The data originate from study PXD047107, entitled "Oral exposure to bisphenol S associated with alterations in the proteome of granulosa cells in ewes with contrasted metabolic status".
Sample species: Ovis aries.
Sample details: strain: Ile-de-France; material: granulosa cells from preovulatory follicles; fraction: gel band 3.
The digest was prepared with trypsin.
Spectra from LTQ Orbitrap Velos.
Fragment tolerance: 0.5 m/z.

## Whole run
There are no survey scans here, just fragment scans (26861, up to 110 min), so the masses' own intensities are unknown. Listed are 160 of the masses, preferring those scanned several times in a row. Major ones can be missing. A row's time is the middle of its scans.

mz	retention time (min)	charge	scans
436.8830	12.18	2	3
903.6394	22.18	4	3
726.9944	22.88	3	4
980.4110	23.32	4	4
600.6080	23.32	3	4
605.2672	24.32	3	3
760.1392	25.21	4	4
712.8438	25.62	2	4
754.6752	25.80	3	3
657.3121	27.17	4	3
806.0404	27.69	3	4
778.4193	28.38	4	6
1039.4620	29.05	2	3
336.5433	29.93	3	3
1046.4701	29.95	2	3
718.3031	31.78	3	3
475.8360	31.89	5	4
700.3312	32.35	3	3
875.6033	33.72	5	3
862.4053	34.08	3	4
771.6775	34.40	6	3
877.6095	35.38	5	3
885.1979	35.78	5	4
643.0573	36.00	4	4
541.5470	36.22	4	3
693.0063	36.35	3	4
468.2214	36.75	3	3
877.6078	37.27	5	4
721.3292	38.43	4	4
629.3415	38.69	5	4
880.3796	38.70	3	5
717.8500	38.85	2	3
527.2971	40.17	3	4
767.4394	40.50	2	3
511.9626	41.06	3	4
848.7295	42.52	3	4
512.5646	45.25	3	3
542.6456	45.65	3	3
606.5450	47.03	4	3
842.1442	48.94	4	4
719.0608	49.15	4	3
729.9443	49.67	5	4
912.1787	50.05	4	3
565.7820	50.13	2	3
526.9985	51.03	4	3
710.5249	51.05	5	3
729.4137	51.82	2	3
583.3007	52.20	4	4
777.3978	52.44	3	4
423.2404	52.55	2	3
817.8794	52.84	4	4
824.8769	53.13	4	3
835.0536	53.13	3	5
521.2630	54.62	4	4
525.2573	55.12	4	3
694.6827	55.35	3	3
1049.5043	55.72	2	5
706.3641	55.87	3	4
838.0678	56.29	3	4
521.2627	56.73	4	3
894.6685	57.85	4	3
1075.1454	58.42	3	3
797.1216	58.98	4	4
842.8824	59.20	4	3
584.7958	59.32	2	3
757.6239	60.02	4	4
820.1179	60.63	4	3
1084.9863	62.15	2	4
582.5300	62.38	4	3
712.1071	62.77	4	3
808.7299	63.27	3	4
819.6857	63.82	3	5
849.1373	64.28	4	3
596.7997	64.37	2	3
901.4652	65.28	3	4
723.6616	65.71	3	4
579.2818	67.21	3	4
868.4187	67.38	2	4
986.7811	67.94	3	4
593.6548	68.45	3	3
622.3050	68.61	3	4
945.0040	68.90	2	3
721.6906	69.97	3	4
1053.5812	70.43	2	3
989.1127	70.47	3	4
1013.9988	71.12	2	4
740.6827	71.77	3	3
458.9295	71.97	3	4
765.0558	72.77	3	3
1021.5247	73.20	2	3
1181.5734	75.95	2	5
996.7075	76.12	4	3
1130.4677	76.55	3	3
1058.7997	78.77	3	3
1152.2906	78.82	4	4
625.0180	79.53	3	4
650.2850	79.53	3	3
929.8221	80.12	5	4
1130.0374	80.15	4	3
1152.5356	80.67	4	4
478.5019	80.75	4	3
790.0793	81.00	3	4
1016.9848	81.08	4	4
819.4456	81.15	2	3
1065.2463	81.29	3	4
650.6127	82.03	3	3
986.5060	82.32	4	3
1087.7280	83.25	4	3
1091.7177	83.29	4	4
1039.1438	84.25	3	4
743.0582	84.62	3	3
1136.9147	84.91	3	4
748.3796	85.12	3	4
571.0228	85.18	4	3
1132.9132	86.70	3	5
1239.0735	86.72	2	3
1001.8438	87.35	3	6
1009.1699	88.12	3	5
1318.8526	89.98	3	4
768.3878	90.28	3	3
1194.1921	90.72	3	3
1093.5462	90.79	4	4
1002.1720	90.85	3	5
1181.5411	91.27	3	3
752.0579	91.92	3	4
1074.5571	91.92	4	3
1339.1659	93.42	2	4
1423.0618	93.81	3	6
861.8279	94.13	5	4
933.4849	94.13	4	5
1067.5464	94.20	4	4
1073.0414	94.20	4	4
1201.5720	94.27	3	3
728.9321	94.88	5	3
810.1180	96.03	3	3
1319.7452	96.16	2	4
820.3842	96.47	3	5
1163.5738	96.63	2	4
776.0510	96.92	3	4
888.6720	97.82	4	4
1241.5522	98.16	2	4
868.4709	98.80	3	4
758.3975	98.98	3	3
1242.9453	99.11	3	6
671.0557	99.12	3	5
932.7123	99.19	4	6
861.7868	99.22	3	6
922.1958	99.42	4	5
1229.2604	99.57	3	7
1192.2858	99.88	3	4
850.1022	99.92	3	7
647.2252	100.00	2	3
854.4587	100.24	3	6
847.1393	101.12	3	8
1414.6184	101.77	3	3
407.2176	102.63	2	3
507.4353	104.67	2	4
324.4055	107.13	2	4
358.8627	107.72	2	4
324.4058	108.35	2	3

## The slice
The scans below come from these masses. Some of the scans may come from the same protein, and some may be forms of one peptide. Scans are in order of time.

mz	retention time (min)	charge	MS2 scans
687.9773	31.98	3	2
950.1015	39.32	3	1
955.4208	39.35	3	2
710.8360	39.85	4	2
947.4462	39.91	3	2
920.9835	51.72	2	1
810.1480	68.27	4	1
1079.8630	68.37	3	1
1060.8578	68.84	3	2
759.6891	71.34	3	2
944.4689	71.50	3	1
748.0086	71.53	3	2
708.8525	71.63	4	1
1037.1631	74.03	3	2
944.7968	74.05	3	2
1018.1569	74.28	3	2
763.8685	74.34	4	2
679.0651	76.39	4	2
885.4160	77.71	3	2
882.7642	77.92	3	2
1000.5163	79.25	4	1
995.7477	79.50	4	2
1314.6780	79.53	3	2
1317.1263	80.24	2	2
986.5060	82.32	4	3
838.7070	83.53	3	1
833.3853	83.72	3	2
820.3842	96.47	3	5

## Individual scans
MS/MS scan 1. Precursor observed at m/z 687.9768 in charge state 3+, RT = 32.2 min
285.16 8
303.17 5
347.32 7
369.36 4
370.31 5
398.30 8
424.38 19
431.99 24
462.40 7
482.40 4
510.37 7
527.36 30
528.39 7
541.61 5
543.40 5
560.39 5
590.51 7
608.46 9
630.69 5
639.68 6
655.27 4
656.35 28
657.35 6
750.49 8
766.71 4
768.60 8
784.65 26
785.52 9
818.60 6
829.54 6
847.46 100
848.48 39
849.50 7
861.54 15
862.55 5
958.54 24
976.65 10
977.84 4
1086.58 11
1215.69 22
What each peak is: 347.32 -> y3; 462.40 -> y4; 590.51 -> y5; 750.49 -> y6; 847.46 -> y7; 424.38 -> y7²⁺; 976.65 -> y8; 768.60 -> y12²⁺; 285.16 -> b3; 398.30 -> b4; 527.36 -> b5; 656.35 -> b6; 784.65 -> b7; 1086.58 -> b9; 1215.69 -> b10; 608.46 -> b10²⁺; 829.54 -> y7-H2O; 510.37 -> b5-NH3; 370.31 -> a4; 958.54 -> b8 or b16²⁺; 528.39 -> b5 iso1; 657.35 -> b6 iso1; 785.52 -> b7 iso1; 848.48 -> y7 iso1; 977.84 -> y8 iso1
Proposed sequence: VGQLEEQC[Propionamide]QEPC[Carbamidomethyl]QDTVK
P(correct): 0.75
Competing matches: anything else (0.25)

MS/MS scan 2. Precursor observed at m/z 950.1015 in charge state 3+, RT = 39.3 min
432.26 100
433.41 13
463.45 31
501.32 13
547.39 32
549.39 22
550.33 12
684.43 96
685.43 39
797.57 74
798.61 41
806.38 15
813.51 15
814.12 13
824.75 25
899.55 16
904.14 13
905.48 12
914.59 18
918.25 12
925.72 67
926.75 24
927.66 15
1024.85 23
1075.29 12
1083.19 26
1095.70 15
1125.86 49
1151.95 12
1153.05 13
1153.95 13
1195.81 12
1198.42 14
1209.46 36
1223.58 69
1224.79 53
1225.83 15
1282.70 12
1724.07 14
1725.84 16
What each peak is: 432.26 -> y4; 547.39 -> y5; 684.43 -> y6; 797.57 -> y7; 925.72 -> y8; 463.45 -> y8²⁺; 1024.85 -> y9; 1125.86 -> y10; 813.51 -> y14²⁺; 1282.70 -> y21²⁺; 549.39 -> b5; 806.38 -> b7; 1223.58 -> b10; 1083.19 -> b18²⁺; 1151.95 -> b19²⁺; 1209.46 -> b20²⁺; 904.14 -> b15-H2O²⁺; 433.41 -> y4 iso1; 685.43 -> y6 iso1; 798.61 -> y7 iso1; 926.75 -> y8 iso1
Proposed sequence: VGQLEEQC[Carbamidomethyl]QEPC[Carbamidomethyl]QDTVKIHDVTGR, carrying a sodium ion in place of a proton (+21.982 Da) at an undetermined site
P(correct): 0.90

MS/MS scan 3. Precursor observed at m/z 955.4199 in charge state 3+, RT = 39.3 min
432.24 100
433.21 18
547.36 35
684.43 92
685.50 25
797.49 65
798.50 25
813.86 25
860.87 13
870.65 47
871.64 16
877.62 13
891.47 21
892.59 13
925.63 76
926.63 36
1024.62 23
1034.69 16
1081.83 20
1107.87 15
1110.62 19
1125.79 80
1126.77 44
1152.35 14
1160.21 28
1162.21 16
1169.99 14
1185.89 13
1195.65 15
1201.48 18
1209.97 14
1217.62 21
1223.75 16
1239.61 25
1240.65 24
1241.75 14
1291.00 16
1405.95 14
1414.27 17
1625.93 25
Compared with scan 2, this peptide measures about 15.96 Da heavier. Recurring here: that scan's y4, y5, y6, y7, y8, y9, y10 and y14²⁺. Moved by the same mass, divided by the ion's charge: that scan's b10 to 1239.61, y21²⁺ to 1291.00.
What each peak is: 432.24 -> y4; 547.36 -> y5; 684.43 -> y6; 797.49 -> y7; 925.63 -> y8; 1024.62 -> y9; 1125.79 -> y10; 1625.93 -> y14; 813.86 -> y14²⁺; 1169.99 -> y19²⁺; 1291.00 -> y21²⁺; 860.87 -> y21³⁺; 1110.62 -> b9; 1239.61 -> b10; 870.65 -> b14²⁺; 1034.69 -> b17²⁺; 1223.75 -> y11-NH3; 433.21 -> y4 iso1; 685.50 -> y6 iso1; 798.50 -> y7 iso1; 926.63 -> y8 iso1; 1126.77 -> y10 iso1; 1240.65 -> b10 iso1
Proposed sequence: VGQLEEQC[Carbamidomethyl]QEPC[Carbamidomethyl]QDTVKIHDVTGR, carrying a calcium ion in place of two protons (+37.947 Da) at an undetermined site
P(correct): 0.90

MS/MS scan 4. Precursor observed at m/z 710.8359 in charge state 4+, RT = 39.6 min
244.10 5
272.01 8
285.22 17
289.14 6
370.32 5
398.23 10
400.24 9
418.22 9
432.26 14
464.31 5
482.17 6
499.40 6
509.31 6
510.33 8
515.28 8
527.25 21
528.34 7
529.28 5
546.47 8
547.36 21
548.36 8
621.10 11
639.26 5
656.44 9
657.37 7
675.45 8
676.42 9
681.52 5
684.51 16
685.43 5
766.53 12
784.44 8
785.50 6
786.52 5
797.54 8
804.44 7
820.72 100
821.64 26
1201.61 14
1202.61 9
Compared with scan 2, this peptide measures about 7.97 Da lighter. Recurring here: scan 2's y4, y5, y6 and y7.
What each peak is: 432.26 -> y4; 547.36 -> y5; 684.51 -> y6; 797.54 -> y7; 621.10 -> y11²⁺; 515.28 -> y13³⁺; 820.72 -> y14²⁺; 285.22 -> b3; 398.23 -> b4; 527.25 -> b5; 656.44 -> b6; 784.44 -> b7; 1201.61 -> b10; 510.33 -> b5-NH3; 639.26 -> b6-NH3; 370.32 -> a4; 499.40 -> a5; 528.34 -> b5 iso1; 548.36 -> y5 iso1; 685.43 -> y6 iso1; 1202.61 -> b10 iso1
Proposed sequence: VGQLEEQC[Carbamidomethyl]QEPC[Propionamide]QDTVKIHDVTGR
P(correct): 0.65
Competing matches: anything else (0.35)

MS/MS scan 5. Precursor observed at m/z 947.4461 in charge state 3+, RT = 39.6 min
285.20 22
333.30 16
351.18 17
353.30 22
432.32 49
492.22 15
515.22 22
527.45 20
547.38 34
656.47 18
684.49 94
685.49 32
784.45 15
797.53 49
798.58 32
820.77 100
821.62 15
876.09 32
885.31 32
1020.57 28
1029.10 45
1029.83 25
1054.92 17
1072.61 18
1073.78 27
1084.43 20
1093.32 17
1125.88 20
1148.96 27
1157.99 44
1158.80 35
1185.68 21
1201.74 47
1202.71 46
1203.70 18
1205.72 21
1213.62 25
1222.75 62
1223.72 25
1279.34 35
Against scan 2, the neutral mass is about 7.97 Da lighter. The peaks in common include scan 2's y4, y5, y6, y7 and y10.
What each peak is: 333.30 -> y3; 432.32 -> y4; 547.38 -> y5; 684.49 -> y6; 797.53 -> y7; 1125.88 -> y10; 515.22 -> y13³⁺; 820.77 -> y14²⁺; 885.31 -> y15²⁺; 1029.10 -> y17²⁺; 1093.32 -> y18²⁺; 1157.99 -> y19²⁺; 285.20 -> b3; 527.45 -> b5; 656.47 -> b6; 784.45 -> b7; 1072.61 -> b9; 1201.74 -> b10; 685.49 -> y6 iso1; 798.58 -> y7 iso1
Proposed sequence: VGQLEEQC[Carbamidomethyl]QEPC[Propionamide]QDTVKIHDVTGR
P(correct): 0.70
Competing matches: anything else (0.30)

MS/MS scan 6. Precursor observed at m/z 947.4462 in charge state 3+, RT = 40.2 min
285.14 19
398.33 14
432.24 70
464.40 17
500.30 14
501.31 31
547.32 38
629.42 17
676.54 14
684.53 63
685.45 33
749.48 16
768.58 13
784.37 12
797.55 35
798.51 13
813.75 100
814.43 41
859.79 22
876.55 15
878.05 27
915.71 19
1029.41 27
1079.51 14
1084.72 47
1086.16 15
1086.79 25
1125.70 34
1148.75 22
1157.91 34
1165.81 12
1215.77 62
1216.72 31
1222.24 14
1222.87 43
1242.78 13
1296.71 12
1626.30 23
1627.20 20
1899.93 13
Against scan 2, this peptide measures about 7.97 Da lighter. The peaks in common include that scan's y4, y5, y6, y7, y10 and y14²⁺. Shifted by that mass: that scan's b10 to 1215.77.
What each peak is: 432.24 -> y4; 547.32 -> y5; 684.53 -> y6; 797.55 -> y7; 1125.70 -> y10; 813.75 -> y14²⁺; 878.05 -> y15²⁺; 1086.16 -> y18²⁺; 1157.91 -> y19²⁺; 1222.24 -> y20²⁺; 285.14 -> b3; 398.33 -> b4; 1215.77 -> b10; 1148.75 -> y19-H2O²⁺; 685.45 -> y6 iso1; 1216.72 -> b10 iso1
Proposed sequence: VGQLEE[Methyl]QC[Carbamidomethyl]QEPC[Carbamidomethyl]QDTVKIHDVTGR
P(correct): 0.60
Competing matches: VGQLE[Methyl]EQC[Carbamidomethyl]QEPC[Carbamidomethyl]QDTVKIHDVTGR (0.20); VGQLEEQC[Carbamidomethyl]QE[Methyl]PC[Carbamidomethyl]QDTVKIHDVTGR (0.05)

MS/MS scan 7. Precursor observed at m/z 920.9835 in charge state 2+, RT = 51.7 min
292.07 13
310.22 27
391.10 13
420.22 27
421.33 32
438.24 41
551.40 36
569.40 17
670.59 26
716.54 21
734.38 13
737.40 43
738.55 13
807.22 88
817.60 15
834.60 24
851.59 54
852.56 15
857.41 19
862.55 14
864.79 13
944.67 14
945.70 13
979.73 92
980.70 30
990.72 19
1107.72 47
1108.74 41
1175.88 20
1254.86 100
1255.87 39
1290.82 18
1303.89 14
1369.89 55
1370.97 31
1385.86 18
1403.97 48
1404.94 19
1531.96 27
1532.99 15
What each peak is: 310.22 -> y2; 438.24 -> y3; 551.40 -> y4; 737.40 -> y5; 851.59 -> y6; 979.73 -> y7; 1107.72 -> y8; 1254.86 -> y9; 1369.89 -> y10; 807.22 -> y13²⁺; 864.79 -> y14²⁺; 734.38 -> b7; 862.55 -> b8; 990.72 -> b9; 1290.82 -> b11; 1403.97 -> b12; 1531.96 -> b13; 421.33 -> y3-NH3; 569.40 -> b6-H2O; 716.54 -> b7-H2O; 1385.86 -> b12-H2O; 834.60 -> y6-NH3 or a8; 738.55 -> y5 iso1; 852.56 -> y6 iso1; 980.70 -> y7 iso1; 1108.74 -> y8 iso1; 1255.87 -> y9 iso1; 1370.97 -> y10 iso1; 1404.94 -> b12 iso1; 1532.99 -> b13 iso1
Proposed sequence: LDGSVDFKKNWIQYK
P(correct): 0.99

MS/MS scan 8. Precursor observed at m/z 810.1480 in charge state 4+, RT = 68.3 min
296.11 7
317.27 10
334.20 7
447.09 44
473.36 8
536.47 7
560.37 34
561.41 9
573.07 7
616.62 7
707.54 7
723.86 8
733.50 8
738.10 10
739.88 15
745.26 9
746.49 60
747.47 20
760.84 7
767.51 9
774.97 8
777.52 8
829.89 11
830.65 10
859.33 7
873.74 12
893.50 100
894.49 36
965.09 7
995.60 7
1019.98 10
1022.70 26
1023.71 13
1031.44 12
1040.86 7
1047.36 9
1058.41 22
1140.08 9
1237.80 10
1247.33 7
What each peak is: 447.09 -> y4; 560.37 -> y5; 746.49 -> y6; 893.50 -> y7; 1022.70 -> y8; 829.89 -> b13²⁺; 873.74 -> b14²⁺; 1058.41 -> b18²⁺; 1031.44 -> b26³⁺; 738.10 -> y13-H2O²⁺; 1237.80 -> y10 or b21-H2O²⁺; 561.41 -> y5 iso1; 747.47 -> y6 iso1; 894.49 -> y7 iso1; 1023.71 -> y8 iso1
Proposed sequence: [Carbamidomethyl]-KNWIQYKEGFGHLSPTGNTEFWLGNEK
P(correct): 0.10
Competing matches: K[Carbamidomethyl]NWIQYKEGFGHLSPTGNTEFWLGNEK (0.10); KNWIQYK[Carbamidomethyl]EGFGHLSPTGNTEFWLGNEK (0.10); KNWIQYKEGFGH[Carbamidomethyl]LSPTGNTEFWLGNEK (0.05); anything else (0.65)

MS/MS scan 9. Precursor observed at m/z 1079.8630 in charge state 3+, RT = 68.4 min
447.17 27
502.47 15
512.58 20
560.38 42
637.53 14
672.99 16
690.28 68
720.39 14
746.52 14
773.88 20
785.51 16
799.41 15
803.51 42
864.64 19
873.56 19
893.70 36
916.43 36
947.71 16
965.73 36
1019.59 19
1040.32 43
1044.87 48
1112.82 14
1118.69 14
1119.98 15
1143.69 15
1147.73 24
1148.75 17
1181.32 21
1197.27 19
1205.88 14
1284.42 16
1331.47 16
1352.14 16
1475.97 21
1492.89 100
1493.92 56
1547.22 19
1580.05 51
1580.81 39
What each peak is: 447.17 -> y4; 560.38 -> y5; 746.52 -> y6; 893.70 -> y7; 1492.89 -> y13; 1580.05 -> y14; 1147.73 -> b8; 773.88 -> b12²⁺; 873.56 -> b14²⁺; 864.64 -> b14-H2O²⁺; 1148.75 -> b8 iso1; 1493.92 -> y13 iso1
Proposed sequence: KNWIQYK[Carbamidomethyl]EGFGHLSPTGNTEFWLGNEK
P(correct): 0.15
Competing matches: KNWIQYKEGFGH[Carbamidomethyl]LSPTGNTEFWLGNEK (0.10); [Carbamidomethyl]-KNWIQYKEGFGHLSPTGNTEFWLGNEK (0.05); anything else (0.70)

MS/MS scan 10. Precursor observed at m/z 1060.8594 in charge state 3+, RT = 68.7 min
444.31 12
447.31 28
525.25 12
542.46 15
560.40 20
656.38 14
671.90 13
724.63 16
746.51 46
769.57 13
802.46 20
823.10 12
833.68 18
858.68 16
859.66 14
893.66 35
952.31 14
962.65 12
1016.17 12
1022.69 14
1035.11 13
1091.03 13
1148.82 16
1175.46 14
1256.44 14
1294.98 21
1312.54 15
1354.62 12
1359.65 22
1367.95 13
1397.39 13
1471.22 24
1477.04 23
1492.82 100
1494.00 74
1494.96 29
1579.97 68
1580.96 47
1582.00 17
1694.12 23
What each peak is: 447.31 -> y4; 560.40 -> y5; 746.51 -> y6; 893.66 -> y7; 1022.69 -> y8; 1492.82 -> y13; 1579.97 -> y14; 1256.44 -> y22²⁺; 542.46 -> b4; 833.68 -> b6; 1294.98 -> b10 or y11; 1367.95 -> b23²⁺ or y24-H2O²⁺; 1494.00 -> y13 iso1; 1580.96 -> y14 iso1
Proposed sequence: KNWIQYKEGFGHLSPTGNTEFWLGNEK
P(correct): 0.90

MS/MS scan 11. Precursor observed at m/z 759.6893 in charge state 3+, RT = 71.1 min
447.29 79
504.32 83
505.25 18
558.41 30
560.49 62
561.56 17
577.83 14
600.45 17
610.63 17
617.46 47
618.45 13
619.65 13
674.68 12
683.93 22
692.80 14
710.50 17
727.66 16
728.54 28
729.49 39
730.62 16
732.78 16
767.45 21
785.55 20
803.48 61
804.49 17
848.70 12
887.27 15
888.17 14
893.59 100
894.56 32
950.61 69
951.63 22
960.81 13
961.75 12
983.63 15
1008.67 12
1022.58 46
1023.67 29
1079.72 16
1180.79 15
What each peak is: none made
Proposed sequence: unassigned

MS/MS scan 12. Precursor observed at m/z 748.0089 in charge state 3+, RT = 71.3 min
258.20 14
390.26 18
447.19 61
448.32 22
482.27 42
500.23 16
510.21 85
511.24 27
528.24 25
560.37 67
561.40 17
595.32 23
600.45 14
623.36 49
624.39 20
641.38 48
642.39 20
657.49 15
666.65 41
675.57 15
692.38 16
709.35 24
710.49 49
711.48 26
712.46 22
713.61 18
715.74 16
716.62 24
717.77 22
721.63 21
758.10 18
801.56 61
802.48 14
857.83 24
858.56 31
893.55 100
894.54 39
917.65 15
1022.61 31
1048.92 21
What each peak is: 390.26 -> y3; 447.19 -> y4; 560.37 -> y5; 893.55 -> y7; 709.35 -> y12²⁺; 758.10 -> y13²⁺; 801.56 -> y14²⁺; 857.83 -> y15²⁺; 528.24 -> b5; 641.38 -> b6; 675.57 -> b13²⁺; 258.20 -> y2-H2O; 917.65 -> y16-H2O²⁺; 623.36 -> b6-H2O; 500.23 -> a5; 448.32 -> y4 iso1; 561.40 -> y5 iso1; 624.39 -> b6-H2O iso1; 642.39 -> b6 iso1; 894.54 -> y7 iso1
Proposed sequence: EGFGHLSPTGNTEFWLGNEK with a sodium ion in place of a proton (+21.982 Da); the site is not settled
P(correct): 0.40
Competing matches: anything else (0.60)

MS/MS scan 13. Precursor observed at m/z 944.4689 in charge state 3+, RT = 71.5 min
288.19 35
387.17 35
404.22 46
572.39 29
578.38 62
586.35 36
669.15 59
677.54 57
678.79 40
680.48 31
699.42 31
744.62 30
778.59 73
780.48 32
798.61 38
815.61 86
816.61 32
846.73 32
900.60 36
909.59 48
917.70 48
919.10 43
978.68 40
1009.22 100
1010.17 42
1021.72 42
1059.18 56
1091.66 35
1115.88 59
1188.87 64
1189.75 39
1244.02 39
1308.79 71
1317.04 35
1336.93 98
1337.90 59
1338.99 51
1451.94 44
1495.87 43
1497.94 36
What each peak is: 578.38 -> y4; 677.54 -> y5; 778.59 -> y6; 1021.72 -> y8; 1336.93 -> y12; 669.15 -> y12²⁺; 1451.94 -> y13; 1009.22 -> y17²⁺; 1188.87 -> y20²⁺; 1317.04 -> y22²⁺; 815.61 -> b7; 978.68 -> b8; 1495.87 -> b12; 798.61 -> b7-NH3; 816.61 -> b7 iso1; 1337.90 -> y12 iso1
Proposed sequence: AKQQFLVYC[Carbamidomethyl]EIDGSGNGWTVFQKR
P(correct): 0.90

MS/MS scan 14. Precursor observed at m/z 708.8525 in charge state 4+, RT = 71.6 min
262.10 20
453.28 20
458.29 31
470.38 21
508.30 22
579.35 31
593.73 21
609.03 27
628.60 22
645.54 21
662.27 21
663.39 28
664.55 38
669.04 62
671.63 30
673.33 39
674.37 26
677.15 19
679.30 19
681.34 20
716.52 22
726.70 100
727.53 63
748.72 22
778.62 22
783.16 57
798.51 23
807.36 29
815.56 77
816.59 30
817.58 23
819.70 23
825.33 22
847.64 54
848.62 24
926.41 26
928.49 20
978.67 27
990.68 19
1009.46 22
What each peak is: 778.62 -> y6; 726.70 -> y13²⁺; 1009.46 -> y17²⁺; 716.52 -> b6; 815.56 -> b7; 978.67 -> b8; 748.72 -> b12²⁺; 798.51 -> b7-NH3; 816.59 -> b7 iso1
Proposed sequence: AKQQFLVYC[Carbamidomethyl]EIDGSGN[Deamidated]GWTVFQKR
P(correct): 0.45
Competing matches: AKQQFLVYC[Carbamidomethyl]EIDGSGNGWTVFQKR as its M+1 isotope (0.25); anything else (0.30)

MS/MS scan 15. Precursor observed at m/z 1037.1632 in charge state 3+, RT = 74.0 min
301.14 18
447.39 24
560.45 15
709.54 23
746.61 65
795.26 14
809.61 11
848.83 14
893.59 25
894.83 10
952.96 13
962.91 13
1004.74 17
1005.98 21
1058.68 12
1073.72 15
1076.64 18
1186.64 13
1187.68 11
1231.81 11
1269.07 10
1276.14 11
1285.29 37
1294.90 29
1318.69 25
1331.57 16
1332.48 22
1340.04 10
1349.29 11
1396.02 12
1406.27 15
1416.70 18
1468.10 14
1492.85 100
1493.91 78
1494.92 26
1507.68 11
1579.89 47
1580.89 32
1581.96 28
What each peak is: 447.39 -> y4; 560.45 -> y5; 746.61 -> y6; 893.59 -> y7; 1294.90 -> y11; 1492.85 -> y13; 1579.89 -> y14; 301.14 -> b2; 1076.64 -> b8; 709.54 -> b11²⁺; 809.61 -> b13²⁺; 1332.48 -> b22²⁺; 1058.68 -> b8-H2O; 1493.91 -> y13 iso1; 1580.89 -> y14 iso1
Proposed sequence: NWIQYK[Carbamidomethyl]EGFGHLSPTGNTEFWLGNEK
P(correct): 0.20
Competing matches: NWIQYKEGFGH[Carbamidomethyl]LSPTGNTEFWLGNEK (0.10); [Carbamidomethyl]-NWIQYKEGFGHLSPTGNTEFWLGNEK (0.05); anything else (0.65)

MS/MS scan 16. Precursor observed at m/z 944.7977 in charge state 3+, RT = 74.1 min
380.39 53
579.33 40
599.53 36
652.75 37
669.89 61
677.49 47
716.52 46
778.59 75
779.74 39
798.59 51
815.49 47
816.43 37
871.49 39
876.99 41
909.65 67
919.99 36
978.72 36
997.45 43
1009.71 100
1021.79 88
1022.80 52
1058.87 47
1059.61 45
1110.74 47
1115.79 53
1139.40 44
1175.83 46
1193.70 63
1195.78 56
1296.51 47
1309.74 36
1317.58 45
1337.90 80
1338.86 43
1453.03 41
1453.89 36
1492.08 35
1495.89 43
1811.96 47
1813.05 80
Compared with scan 13, this peptide measures about 0.99 Da heavier. The peaks in common include scan 13's b7, b8, b12, y5, y6, y8 and y17²⁺.
What each peak is: 677.49 -> y5; 778.59 -> y6; 1021.79 -> y8; 1193.70 -> y10; 1337.90 -> y12; 1009.71 -> y17²⁺; 1058.87 -> y18²⁺; 1115.79 -> y19²⁺; 1317.58 -> y22²⁺; 716.52 -> b6; 815.49 -> b7; 978.72 -> b8; 1495.89 -> b12; 1811.96 -> b16; 798.59 -> b7-NH3; 779.74 -> y6 iso1; 1022.80 -> y8 iso1; 1338.86 -> y12 iso1
Proposed sequence: AKQQFLVYC[Carbamidomethyl]EIDGSGN[Deamidated]GWTVFQKR
P(correct): 0.80
Competing matches: anything else (0.20)

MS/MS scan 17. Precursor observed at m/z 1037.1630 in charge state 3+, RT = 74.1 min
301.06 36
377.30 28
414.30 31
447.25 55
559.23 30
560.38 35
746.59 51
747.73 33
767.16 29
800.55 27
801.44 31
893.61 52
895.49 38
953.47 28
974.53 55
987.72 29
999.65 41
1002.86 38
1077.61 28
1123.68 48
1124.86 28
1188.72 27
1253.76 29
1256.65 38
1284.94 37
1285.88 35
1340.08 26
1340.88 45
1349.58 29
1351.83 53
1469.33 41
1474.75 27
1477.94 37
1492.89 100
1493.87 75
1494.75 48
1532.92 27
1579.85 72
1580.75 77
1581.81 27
What each peak is: none made
Proposed sequence: not identified

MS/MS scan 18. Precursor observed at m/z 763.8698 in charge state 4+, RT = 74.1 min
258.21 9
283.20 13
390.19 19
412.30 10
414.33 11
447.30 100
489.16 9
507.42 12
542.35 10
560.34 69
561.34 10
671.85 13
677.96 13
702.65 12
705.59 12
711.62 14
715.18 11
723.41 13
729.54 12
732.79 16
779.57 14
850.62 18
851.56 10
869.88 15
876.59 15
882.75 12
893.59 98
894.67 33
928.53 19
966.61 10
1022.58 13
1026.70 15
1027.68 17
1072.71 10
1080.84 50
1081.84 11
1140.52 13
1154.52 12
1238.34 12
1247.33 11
Relative to scan 10, this peptide measures about 128.11 Da lighter. The peaks in common include that scan's y4, y5, y7 and y8. Moved by the same mass: that scan's b4 to 414.33 (b3 here), b6 to 705.59 (b5 here).
What each peak is: 390.19 -> y3; 447.30 -> y4; 560.34 -> y5; 893.59 -> y7; 1022.58 -> y8; 414.33 -> b3; 542.35 -> b4; 705.59 -> b5; 677.96 -> b18³⁺; 1080.84 -> b19²⁺; 1154.52 -> b20²⁺; 869.88 -> b22³⁺; 258.21 -> y2-H2O; 876.59 -> y7-NH3; 283.20 -> b2-H2O; 1238.34 -> b21-H2O²⁺; 1247.33 -> b21²⁺ or y22-H2O²⁺; 561.34 -> y5 iso1; 894.67 -> y7 iso1
Proposed sequence: NWIQYKEGFGHLSPTGNTEFWLGNEK
P(correct): 0.90

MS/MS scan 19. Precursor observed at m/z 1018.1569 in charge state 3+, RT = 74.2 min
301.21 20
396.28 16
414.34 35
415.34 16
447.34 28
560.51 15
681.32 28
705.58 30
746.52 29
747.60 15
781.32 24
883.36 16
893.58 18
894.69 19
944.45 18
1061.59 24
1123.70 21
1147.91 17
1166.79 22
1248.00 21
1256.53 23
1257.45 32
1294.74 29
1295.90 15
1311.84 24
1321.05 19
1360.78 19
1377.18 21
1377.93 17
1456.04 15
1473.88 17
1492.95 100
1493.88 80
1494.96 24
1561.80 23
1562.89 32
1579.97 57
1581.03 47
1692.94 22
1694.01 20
The same neutral mass as scan 18, at another charge and at about the same time. Recurring here: scan 18's b3, b5, y4, y5 and y7.
What each peak is: 447.34 -> y4; 560.51 -> y5; 746.52 -> y6; 893.58 -> y7; 1123.70 -> y9; 1294.74 -> y11; 1492.95 -> y13; 1579.97 -> y14; 1692.94 -> y15; 1256.53 -> y22²⁺; 301.21 -> b2; 414.34 -> b3; 705.58 -> b5; 1166.79 -> b9; 1360.78 -> b11; 681.32 -> b11²⁺; 1473.88 -> b12; 781.32 -> b13²⁺; 1561.80 -> y14-H2O; 396.28 -> b3-H2O; 944.45 -> y17²⁺ or b7-H2O; 747.60 -> y6 iso1; 1295.90 -> y11 iso1; 1493.88 -> y13 iso1; 1581.03 -> y14 iso1; 1694.01 -> y15 iso1
Proposed sequence: NWIQYKEGFGHLSPTGNTEFWLGNEK
P(correct): 0.99

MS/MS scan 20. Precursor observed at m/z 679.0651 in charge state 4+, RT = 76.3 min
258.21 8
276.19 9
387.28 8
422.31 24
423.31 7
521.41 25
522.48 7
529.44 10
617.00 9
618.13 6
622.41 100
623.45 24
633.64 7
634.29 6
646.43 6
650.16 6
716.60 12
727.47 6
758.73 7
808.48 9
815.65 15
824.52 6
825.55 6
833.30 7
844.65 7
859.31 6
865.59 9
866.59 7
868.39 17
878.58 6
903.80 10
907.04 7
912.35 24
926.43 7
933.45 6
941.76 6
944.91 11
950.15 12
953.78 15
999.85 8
What each peak is: 422.31 -> y3; 521.41 -> y4; 622.41 -> y5; 808.48 -> y6; 865.59 -> y7; 950.15 -> y16²⁺; 999.85 -> y17²⁺; 716.60 -> b6; 815.65 -> b7; 953.78 -> b17²⁺; 258.21 -> y2-NH3; 423.31 -> y3 iso1; 522.48 -> y4 iso1; 623.45 -> y5 iso1
Proposed sequence: AKQQFLVYC[Carbamidomethyl]EIDGSGNGWTVFQK with a calcium ion in place of two protons (+37.947 Da); the site is not settled
P(correct): 0.40
Competing matches: anything else (0.60)

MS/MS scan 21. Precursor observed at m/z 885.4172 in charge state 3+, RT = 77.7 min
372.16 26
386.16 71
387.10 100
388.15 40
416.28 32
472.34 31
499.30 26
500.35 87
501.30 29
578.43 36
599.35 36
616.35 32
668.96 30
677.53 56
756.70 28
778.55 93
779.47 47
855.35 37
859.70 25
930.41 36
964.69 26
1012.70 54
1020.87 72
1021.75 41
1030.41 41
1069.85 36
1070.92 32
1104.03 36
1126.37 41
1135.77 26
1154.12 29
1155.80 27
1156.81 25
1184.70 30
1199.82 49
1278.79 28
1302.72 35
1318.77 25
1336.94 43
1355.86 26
Against scan 13, the neutral mass is about 177.16 Da lighter. Shared peaks include that scan's y4, y5, y6 and y12²⁺.
What each peak is: 578.43 -> y4; 677.53 -> y5; 778.55 -> y6; 964.69 -> y7; 1135.77 -> y9; 668.96 -> y12²⁺; 1069.85 -> y18²⁺; 1126.37 -> y19²⁺; 1199.82 -> y20²⁺; 616.35 -> b5; 499.30 -> b4-H2O; 500.35 -> b4-NH3; 599.35 -> b5-NH3; 1318.77 -> b10 or y12-H2O; 501.30 -> b4-NH3 iso1
Proposed sequence: QQFLVYC[Carbamidomethyl]EIDGSGNGWTVFQKR, carrying a sodium ion in place of a proton (+21.982 Da) at an undetermined site
P(correct): 0.90

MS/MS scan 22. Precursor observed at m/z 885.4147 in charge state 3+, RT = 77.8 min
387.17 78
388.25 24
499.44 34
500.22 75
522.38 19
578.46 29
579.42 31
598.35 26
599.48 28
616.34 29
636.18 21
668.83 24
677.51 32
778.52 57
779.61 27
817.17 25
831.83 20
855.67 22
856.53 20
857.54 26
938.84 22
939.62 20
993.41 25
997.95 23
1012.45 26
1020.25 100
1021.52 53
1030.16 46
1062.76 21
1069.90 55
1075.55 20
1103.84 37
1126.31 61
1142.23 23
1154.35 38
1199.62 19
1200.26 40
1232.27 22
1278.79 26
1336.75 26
Same precursor as scan 21 and at about the same time. Recurring here: that scan's b5, y4, y5, y6, y12²⁺, y18²⁺, y19²⁺ and y20²⁺.
What each peak is: 578.46 -> y4; 677.51 -> y5; 778.52 -> y6; 1021.52 -> y8; 1336.75 -> y12; 668.83 -> y12²⁺; 522.38 -> y14³⁺; 1020.25 -> y17²⁺; 1069.90 -> y18²⁺; 1126.31 -> y19²⁺; 1199.62 -> y20²⁺; 616.34 -> b5; 387.17 -> b3-NH3; 500.22 -> b4-NH3; 598.35 -> b5-H2O; 599.48 -> b5-NH3; 1030.16 -> b18-H2O²⁺; 1103.84 -> b19-H2O²⁺; 938.84 -> y16²⁺ or b16²⁺; 388.25 -> b3-NH3 iso1
Proposed sequence: QQFLVYC[Carbamidomethyl]EIDGSGNGWTVFQKR with a sodium ion in place of a proton (+21.982 Da) (unlocalised)
P(correct): 0.90

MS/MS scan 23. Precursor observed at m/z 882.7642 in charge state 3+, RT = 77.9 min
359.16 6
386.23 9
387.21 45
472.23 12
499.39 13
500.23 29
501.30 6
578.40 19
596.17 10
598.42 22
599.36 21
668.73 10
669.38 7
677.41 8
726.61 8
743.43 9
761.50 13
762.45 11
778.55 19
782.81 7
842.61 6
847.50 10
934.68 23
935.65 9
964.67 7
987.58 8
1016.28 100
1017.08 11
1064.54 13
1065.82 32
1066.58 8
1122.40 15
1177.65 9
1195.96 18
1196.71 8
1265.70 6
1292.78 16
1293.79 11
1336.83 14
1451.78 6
Against scan 22, the neutral mass is about 7.95 Da lighter. Shared peaks include scan 22's y4, y5, y6, y12 and y12²⁺. Moved by the same mass, divided by the ion's charge: that scan's y17²⁺ to 1016.28, y18²⁺ to 1065.82, y19²⁺ to 1122.40, y20²⁺ to 1195.96.
What each peak is: 578.40 -> y4; 677.41 -> y5; 778.55 -> y6; 964.67 -> y7; 1336.83 -> y12; 668.73 -> y12²⁺; 1451.78 -> y13; 726.61 -> y13²⁺; 782.81 -> y14²⁺; 847.50 -> y15²⁺; 934.68 -> y16²⁺; 1016.28 -> y17²⁺; 1065.82 -> y18²⁺; 1122.40 -> y19²⁺; 1195.96 -> y20²⁺; 386.23 -> b3-H2O; 387.21 -> b3-NH3; 499.39 -> b4-H2O; 500.23 -> b4-NH3; 1064.54 -> b8-H2O; 1177.65 -> b9-H2O; 1292.78 -> b10-H2O; 598.42 -> b5-H2O or b9²⁺; 761.50 -> b6-H2O or y6-NH3; 501.30 -> b4-NH3 iso1; 1293.79 -> b10-H2O iso1
Proposed sequence: QQFLVYC[Propionamide]EIDGSGNGWTVFQKR
P(correct): 0.90

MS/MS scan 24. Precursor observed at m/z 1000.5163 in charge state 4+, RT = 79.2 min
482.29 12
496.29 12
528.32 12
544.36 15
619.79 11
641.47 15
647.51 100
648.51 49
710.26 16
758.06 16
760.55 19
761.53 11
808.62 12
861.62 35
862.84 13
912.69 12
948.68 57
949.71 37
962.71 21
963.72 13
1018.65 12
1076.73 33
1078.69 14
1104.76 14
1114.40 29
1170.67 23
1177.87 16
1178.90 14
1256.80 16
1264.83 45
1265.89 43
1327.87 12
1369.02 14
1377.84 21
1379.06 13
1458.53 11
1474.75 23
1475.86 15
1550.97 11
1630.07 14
What each peak is: 647.51 -> y5; 760.55 -> y6; 861.62 -> y7; 948.68 -> y8; 1076.73 -> y9; 1264.83 -> y11; 1377.84 -> y12; 528.32 -> b5; 641.47 -> b6; 1474.75 -> b14; 912.69 -> b24³⁺; 1104.76 -> y19-H2O²⁺; 1177.87 -> y10 or b21-H2O²⁺; 1327.87 -> y22-H2O²⁺ or b13; 648.51 -> y5 iso1; 761.53 -> y6 iso1; 949.71 -> y8 iso1; 1265.89 -> y11 iso1; 1475.86 -> b14 iso1
Proposed sequence: EGFGHLSPTGNTEFWLGNEK[Carbamidomethyl]IHLISTQSTIPYVLR
P(correct): 0.20
Competing matches: EGFGHLSPTGNTEFWLGNEKIH[Carbamidomethyl]LISTQSTIPYVLR (0.15); anything else (0.65)

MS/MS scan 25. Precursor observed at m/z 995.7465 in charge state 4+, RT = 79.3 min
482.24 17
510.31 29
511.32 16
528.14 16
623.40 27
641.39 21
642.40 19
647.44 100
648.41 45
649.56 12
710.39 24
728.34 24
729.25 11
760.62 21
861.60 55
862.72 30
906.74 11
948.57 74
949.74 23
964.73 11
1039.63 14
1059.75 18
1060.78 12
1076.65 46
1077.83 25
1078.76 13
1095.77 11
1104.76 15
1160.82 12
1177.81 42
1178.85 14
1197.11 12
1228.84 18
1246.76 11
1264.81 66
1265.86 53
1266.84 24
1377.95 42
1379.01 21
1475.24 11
What each peak is: none made
Proposed sequence: no reliable match

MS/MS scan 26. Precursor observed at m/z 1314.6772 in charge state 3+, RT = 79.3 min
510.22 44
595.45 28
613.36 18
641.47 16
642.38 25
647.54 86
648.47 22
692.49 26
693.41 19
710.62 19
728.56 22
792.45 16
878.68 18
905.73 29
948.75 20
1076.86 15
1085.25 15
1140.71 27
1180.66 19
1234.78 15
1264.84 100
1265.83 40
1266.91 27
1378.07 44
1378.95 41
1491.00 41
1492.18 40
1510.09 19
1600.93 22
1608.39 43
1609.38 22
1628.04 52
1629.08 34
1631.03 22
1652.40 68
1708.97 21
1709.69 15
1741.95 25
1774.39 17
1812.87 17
What each peak is: 647.54 -> y5; 948.75 -> y8; 1264.84 -> y11; 1378.07 -> y12; 1491.00 -> y13; 1628.04 -> y14; 1085.25 -> y19²⁺; 1234.78 -> y21²⁺; 641.47 -> b6; 728.56 -> b7; 1180.66 -> b12-H2O; 878.68 -> b16-H2O²⁺; 1812.87 -> b17-H2O; 613.36 -> a6; 1076.86 -> y9 or y19-NH3²⁺; 648.47 -> y5 iso1; 1265.83 -> y11 iso1; 1378.95 -> y12 iso1; 1492.18 -> y13 iso1; 1629.08 -> y14 iso1
Proposed sequence: EGFGHLSPTGNTEFWLGNEKIHLISTQSTIPYVLR
P(correct): 0.90

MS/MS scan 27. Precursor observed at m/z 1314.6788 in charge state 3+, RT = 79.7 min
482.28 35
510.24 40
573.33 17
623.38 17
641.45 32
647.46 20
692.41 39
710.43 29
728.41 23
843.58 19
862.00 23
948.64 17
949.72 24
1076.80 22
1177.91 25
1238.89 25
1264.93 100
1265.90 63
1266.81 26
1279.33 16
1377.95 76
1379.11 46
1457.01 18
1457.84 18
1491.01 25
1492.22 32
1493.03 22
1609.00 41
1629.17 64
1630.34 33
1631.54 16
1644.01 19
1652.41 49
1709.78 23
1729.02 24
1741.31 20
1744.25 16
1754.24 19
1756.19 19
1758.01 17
The same precursor as scan 26 and at about the same time. Shared peaks include that scan's b6, b7, y5, y8, y11, y12 and y13.
What each peak is: 647.46 -> y5; 948.64 -> y8; 1076.80 -> y9; 1177.91 -> y10; 1264.93 -> y11; 1377.95 -> y12; 1491.01 -> y13; 1741.31 -> y15; 641.45 -> b6; 728.41 -> b7; 843.58 -> y7-H2O; 510.24 -> b5-H2O; 623.38 -> b6-H2O; 710.43 -> b7-H2O; 1457.84 -> b14-NH3; 1644.01 -> b15-NH3; 1265.90 -> y11 iso1; 1379.11 -> y12 iso1
Proposed sequence: EGFGHLSPTGNTEFWLGNEKIHLISTQSTIPYVLR
P(correct): 0.90

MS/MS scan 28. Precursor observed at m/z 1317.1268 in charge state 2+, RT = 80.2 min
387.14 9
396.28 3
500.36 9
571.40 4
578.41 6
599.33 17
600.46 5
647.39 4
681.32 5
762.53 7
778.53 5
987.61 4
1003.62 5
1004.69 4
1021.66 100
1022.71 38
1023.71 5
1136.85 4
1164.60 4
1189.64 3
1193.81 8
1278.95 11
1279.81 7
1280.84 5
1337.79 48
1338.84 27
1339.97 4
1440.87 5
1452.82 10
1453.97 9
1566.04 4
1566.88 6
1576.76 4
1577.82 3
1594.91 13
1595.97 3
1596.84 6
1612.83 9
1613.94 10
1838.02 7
Against scan 22, this peptide measures about 20.98 Da lighter. Shared peaks include scan 22's y4, y6 and y8.
What each peak is: 578.41 -> y4; 778.53 -> y6; 1021.66 -> y8; 1136.85 -> y9; 1193.81 -> y10; 1337.79 -> y12; 1452.82 -> y13; 1566.04 -> y14; 1440.87 -> b12; 1612.83 -> b14; 1003.62 -> y8-H2O; 387.14 -> b3-NH3; 500.36 -> b4-NH3; 599.33 -> b5-NH3; 762.53 -> b6-NH3; 1164.60 -> b9-NH3; 1594.91 -> b14-H2O; 600.46 -> b5-NH3 iso1; 1022.71 -> y8 iso1; 1338.84 -> y12 iso1; 1453.97 -> y13 iso1; 1595.97 -> b14-H2O iso1; 1613.94 -> b14 iso1
Proposed sequence: QQFLVYC[Carbamidomethyl]EIDGSGN[Deamidated]GWTVFQKR
P(correct): 0.90

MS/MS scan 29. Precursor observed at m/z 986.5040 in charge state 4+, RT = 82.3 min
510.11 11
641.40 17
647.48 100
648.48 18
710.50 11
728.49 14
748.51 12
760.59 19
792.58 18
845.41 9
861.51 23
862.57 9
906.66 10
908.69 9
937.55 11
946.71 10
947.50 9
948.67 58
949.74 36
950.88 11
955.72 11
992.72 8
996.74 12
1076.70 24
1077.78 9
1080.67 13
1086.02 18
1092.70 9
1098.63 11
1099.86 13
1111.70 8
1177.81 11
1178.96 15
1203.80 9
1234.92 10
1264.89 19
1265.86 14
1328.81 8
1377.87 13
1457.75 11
What each peak is: 647.48 -> y5; 760.59 -> y6; 861.51 -> y7; 948.67 -> y8; 1076.70 -> y9; 1177.81 -> y10; 1264.89 -> y11; 1377.87 -> y12; 1234.92 -> y21²⁺; 641.40 -> b6; 728.49 -> b7; 1098.63 -> b11; 1328.81 -> b13; 1099.86 -> b30³⁺; 710.50 -> b7-H2O; 1080.67 -> b11-H2O; 1457.75 -> b14-H2O; 648.48 -> y5 iso1; 862.57 -> y7 iso1; 949.74 -> y8 iso1; 1077.78 -> y9 iso1; 1265.86 -> y11 iso1
Proposed sequence: EGFGHLSPTGN[Deamidated]TEFWLGNEKIHLISTQSTIPYVLR
P(correct): 0.40
Competing matches: EGFGHLSPTGNTEFWLGN[Deamidated]EKIHLISTQSTIPYVLR (0.35); anything else (0.25)

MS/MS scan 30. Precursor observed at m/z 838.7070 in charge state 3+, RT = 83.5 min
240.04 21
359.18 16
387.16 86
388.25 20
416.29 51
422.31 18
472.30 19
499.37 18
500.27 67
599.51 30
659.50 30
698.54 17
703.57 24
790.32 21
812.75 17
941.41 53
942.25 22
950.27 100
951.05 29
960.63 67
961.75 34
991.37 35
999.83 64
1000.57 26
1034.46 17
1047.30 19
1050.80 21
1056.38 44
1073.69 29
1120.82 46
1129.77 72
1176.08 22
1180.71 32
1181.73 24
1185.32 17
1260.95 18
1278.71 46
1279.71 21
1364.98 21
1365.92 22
What each peak is: 422.31 -> y3; 1180.71 -> y11; 950.27 -> y16²⁺; 999.83 -> y17²⁺; 1056.38 -> y18²⁺; 1129.77 -> y19²⁺; 1120.82 -> b19²⁺; 240.04 -> b2-NH3; 387.16 -> b3-NH3; 499.37 -> b4-H2O; 500.27 -> b4-NH3; 1047.30 -> b18²⁺ or y18-H2O²⁺; 388.25 -> b3-NH3 iso1; 1181.73 -> y11 iso1
Proposed sequence: QQFLVYC[Carbamidomethyl]EIDGSGNGWTVFQK, carrying a calcium ion in place of two protons (+37.947 Da) at an undetermined site
P(correct): 0.40
Competing matches: anything else (0.60)

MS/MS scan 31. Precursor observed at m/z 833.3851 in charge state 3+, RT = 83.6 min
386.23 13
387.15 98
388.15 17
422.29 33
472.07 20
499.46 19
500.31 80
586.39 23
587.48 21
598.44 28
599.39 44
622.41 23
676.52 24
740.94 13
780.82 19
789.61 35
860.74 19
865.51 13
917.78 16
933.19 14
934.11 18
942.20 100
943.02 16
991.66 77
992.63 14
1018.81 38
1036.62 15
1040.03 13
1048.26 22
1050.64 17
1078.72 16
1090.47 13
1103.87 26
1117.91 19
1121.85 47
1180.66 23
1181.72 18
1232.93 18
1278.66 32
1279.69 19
Against scan 22, this peptide measures about 156.09 Da lighter. Shifted by that mass, divided by the ion's charge: scan 22's y4 to 422.29 (y3 here), y6 to 622.41 (y5 here), y8 to 865.51 (y7 here), y12 to 1180.66 (y11 here), y17²⁺ to 942.20 (y16²⁺ here).
What each peak is: 422.29 -> y3; 622.41 -> y5; 865.51 -> y7; 1036.62 -> y9; 1180.66 -> y11; 780.82 -> y14²⁺; 860.74 -> y15²⁺; 942.20 -> y16²⁺; 991.66 -> y17²⁺; 1048.26 -> y18²⁺; 1121.85 -> y19²⁺; 386.23 -> b3-H2O; 387.15 -> b3-NH3; 500.31 -> b4-NH3; 598.44 -> b5-H2O; 599.39 -> b5-NH3; 1050.64 -> b8-H2O; 388.15 -> b3-NH3 iso1
Proposed sequence: QQFLVYC[Carbamidomethyl]EIDGSGNGWTVFQK, carrying a sodium ion in place of a proton (+21.982 Da) at an undetermined site
P(correct): 0.90

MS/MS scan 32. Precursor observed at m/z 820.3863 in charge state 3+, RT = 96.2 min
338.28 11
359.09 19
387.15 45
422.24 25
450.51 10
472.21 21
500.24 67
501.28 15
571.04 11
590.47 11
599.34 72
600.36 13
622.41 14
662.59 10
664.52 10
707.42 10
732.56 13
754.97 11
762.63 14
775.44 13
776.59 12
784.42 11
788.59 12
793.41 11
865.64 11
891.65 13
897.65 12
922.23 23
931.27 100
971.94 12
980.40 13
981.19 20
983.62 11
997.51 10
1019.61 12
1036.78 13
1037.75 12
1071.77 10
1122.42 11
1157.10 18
What each peak is: 422.24 -> y3; 622.41 -> y5; 931.27 -> y16²⁺; 980.40 -> y17²⁺; 387.15 -> b3; 500.24 -> b4; 599.34 -> b5; 1019.61 -> b18²⁺; 1157.10 -> b20²⁺; 359.09 -> a3; 501.28 -> b4 iso1; 600.36 -> b5 iso1
Proposed sequence: [Gln->pyro-Glu]-QQFLVYC[Carbamidomethyl]EIDGSGNGWTVFQK
P(correct): 0.99

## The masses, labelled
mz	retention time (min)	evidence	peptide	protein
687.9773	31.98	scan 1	VGQLEEQC[Propionamide]QEPC[Carbamidomethyl]QDTVK (uncertain)	FGG, if the peptide is right
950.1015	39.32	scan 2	VGQLEEQC[Carbamidomethyl]QEPC[Carbamidomethyl]QDTVKIHDVTGR and a sodium ion in place of a proton (+21.982 Da), position not fixed by the fragments	FGG
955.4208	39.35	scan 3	VGQLEEQC[Carbamidomethyl]QEPC[Carbamidomethyl]QDTVKIHDVTGR + a calcium ion in place of two protons (+37.947 Da) (site open)	FGG
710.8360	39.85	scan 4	VGQLEEQC[Carbamidomethyl]QEPC[Propionamide]QDTVKIHDVTGR (uncertain)	FGG, if the peptide is right
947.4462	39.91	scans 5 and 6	VGQLEEQC[Carbamidomethyl]QEPC[Propionamide]QDTVKIHDVTGR (uncertain)	FGG, if the peptide is right
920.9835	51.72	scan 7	LDGSVDFKKNWIQYK	FGG
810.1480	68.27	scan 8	[Carbamidomethyl]-KNWIQYKEGFGHLSPTGNTEFWLGNEK (only a guess)	FGG, if the peptide is right
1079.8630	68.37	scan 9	KNWIQYK[Carbamidomethyl]EGFGHLSPTGNTEFWLGNEK (only a guess)	FGG, if the peptide is right
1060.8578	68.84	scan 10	KNWIQYKEGFGHLSPTGNTEFWLGNEK	FGG
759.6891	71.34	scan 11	unknown	-
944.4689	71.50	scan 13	AKQQFLVYC[Carbamidomethyl]EIDGSGNGWTVFQKR	FGG
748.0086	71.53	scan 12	EGFGHLSPTGNTEFWLGNEK, carrying a sodium ion in place of a proton (+21.982 Da) at an undetermined site (only a guess)	FGG, if the peptide is right
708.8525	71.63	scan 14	AKQQFLVYC[Carbamidomethyl]EIDGSGN[Deamidated]GWTVFQKR (only a guess)	FGG, if the peptide is right
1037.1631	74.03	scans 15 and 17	NWIQYK[Carbamidomethyl]EGFGHLSPTGNTEFWLGNEK (only a guess)	FGG, if the peptide is right
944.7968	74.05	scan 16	AKQQFLVYC[Carbamidomethyl]EIDGSGN[Deamidated]GWTVFQKR (uncertain)	FGG, if the peptide is right
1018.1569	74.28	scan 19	NWIQYKEGFGHLSPTGNTEFWLGNEK	FGG
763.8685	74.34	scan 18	NWIQYKEGFGHLSPTGNTEFWLGNEK	FGG
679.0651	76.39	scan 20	AKQQFLVYC[Carbamidomethyl]EIDGSGNGWTVFQK and a calcium ion in place of two protons (+37.947 Da), position not fixed by the fragments (only a guess)	FGG, if the peptide is right
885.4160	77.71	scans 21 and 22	QQFLVYC[Carbamidomethyl]EIDGSGNGWTVFQKR with a sodium ion in place of a proton (+21.982 Da); the site is not settled	FGG
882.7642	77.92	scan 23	QQFLVYC[Propionamide]EIDGSGNGWTVFQKR	FGG
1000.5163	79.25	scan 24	EGFGHLSPTGNTEFWLGNEK[Carbamidomethyl]IHLISTQSTIPYVLR (only a guess)	FGG, if the peptide is right
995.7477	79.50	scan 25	unknown	-
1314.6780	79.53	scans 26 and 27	EGFGHLSPTGNTEFWLGNEKIHLISTQSTIPYVLR	FGG
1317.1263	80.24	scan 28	QQFLVYC[Carbamidomethyl]EIDGSGN[Deamidated]GWTVFQKR	FGG
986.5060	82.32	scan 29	EGFGHLSPTGN[Deamidated]TEFWLGNEKIHLISTQSTIPYVLR (only a guess)	FGG, if the peptide is right
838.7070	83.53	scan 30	QQFLVYC[Carbamidomethyl]EIDGSGNGWTVFQK with a calcium ion in place of two protons (+37.947 Da) (unlocalised) (only a guess)	FGG, if the peptide is right
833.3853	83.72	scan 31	QQFLVYC[Carbamidomethyl]EIDGSGNGWTVFQK with a sodium ion in place of a proton (+21.982 Da); the site is not settled	FGG
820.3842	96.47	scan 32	[Gln->pyro-Glu]-QQFLVYC[Carbamidomethyl]EIDGSGNGWTVFQK	FGG

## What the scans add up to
- Scans 2, 3, 6, 7, 10, 13, 18, 19, 21, 22, 23, 26, 27, 28, 31 and 32: 8 peptides of Fibrinogen gamma chain (FGG, A0AC11BYL8). These scans cover residues 152-175 and 198-271 of its 434 residues. Scans 1, 4, 5, 8, 9, 12, 14, 15, 16, 20, 24, 29 and 30 may belong here too.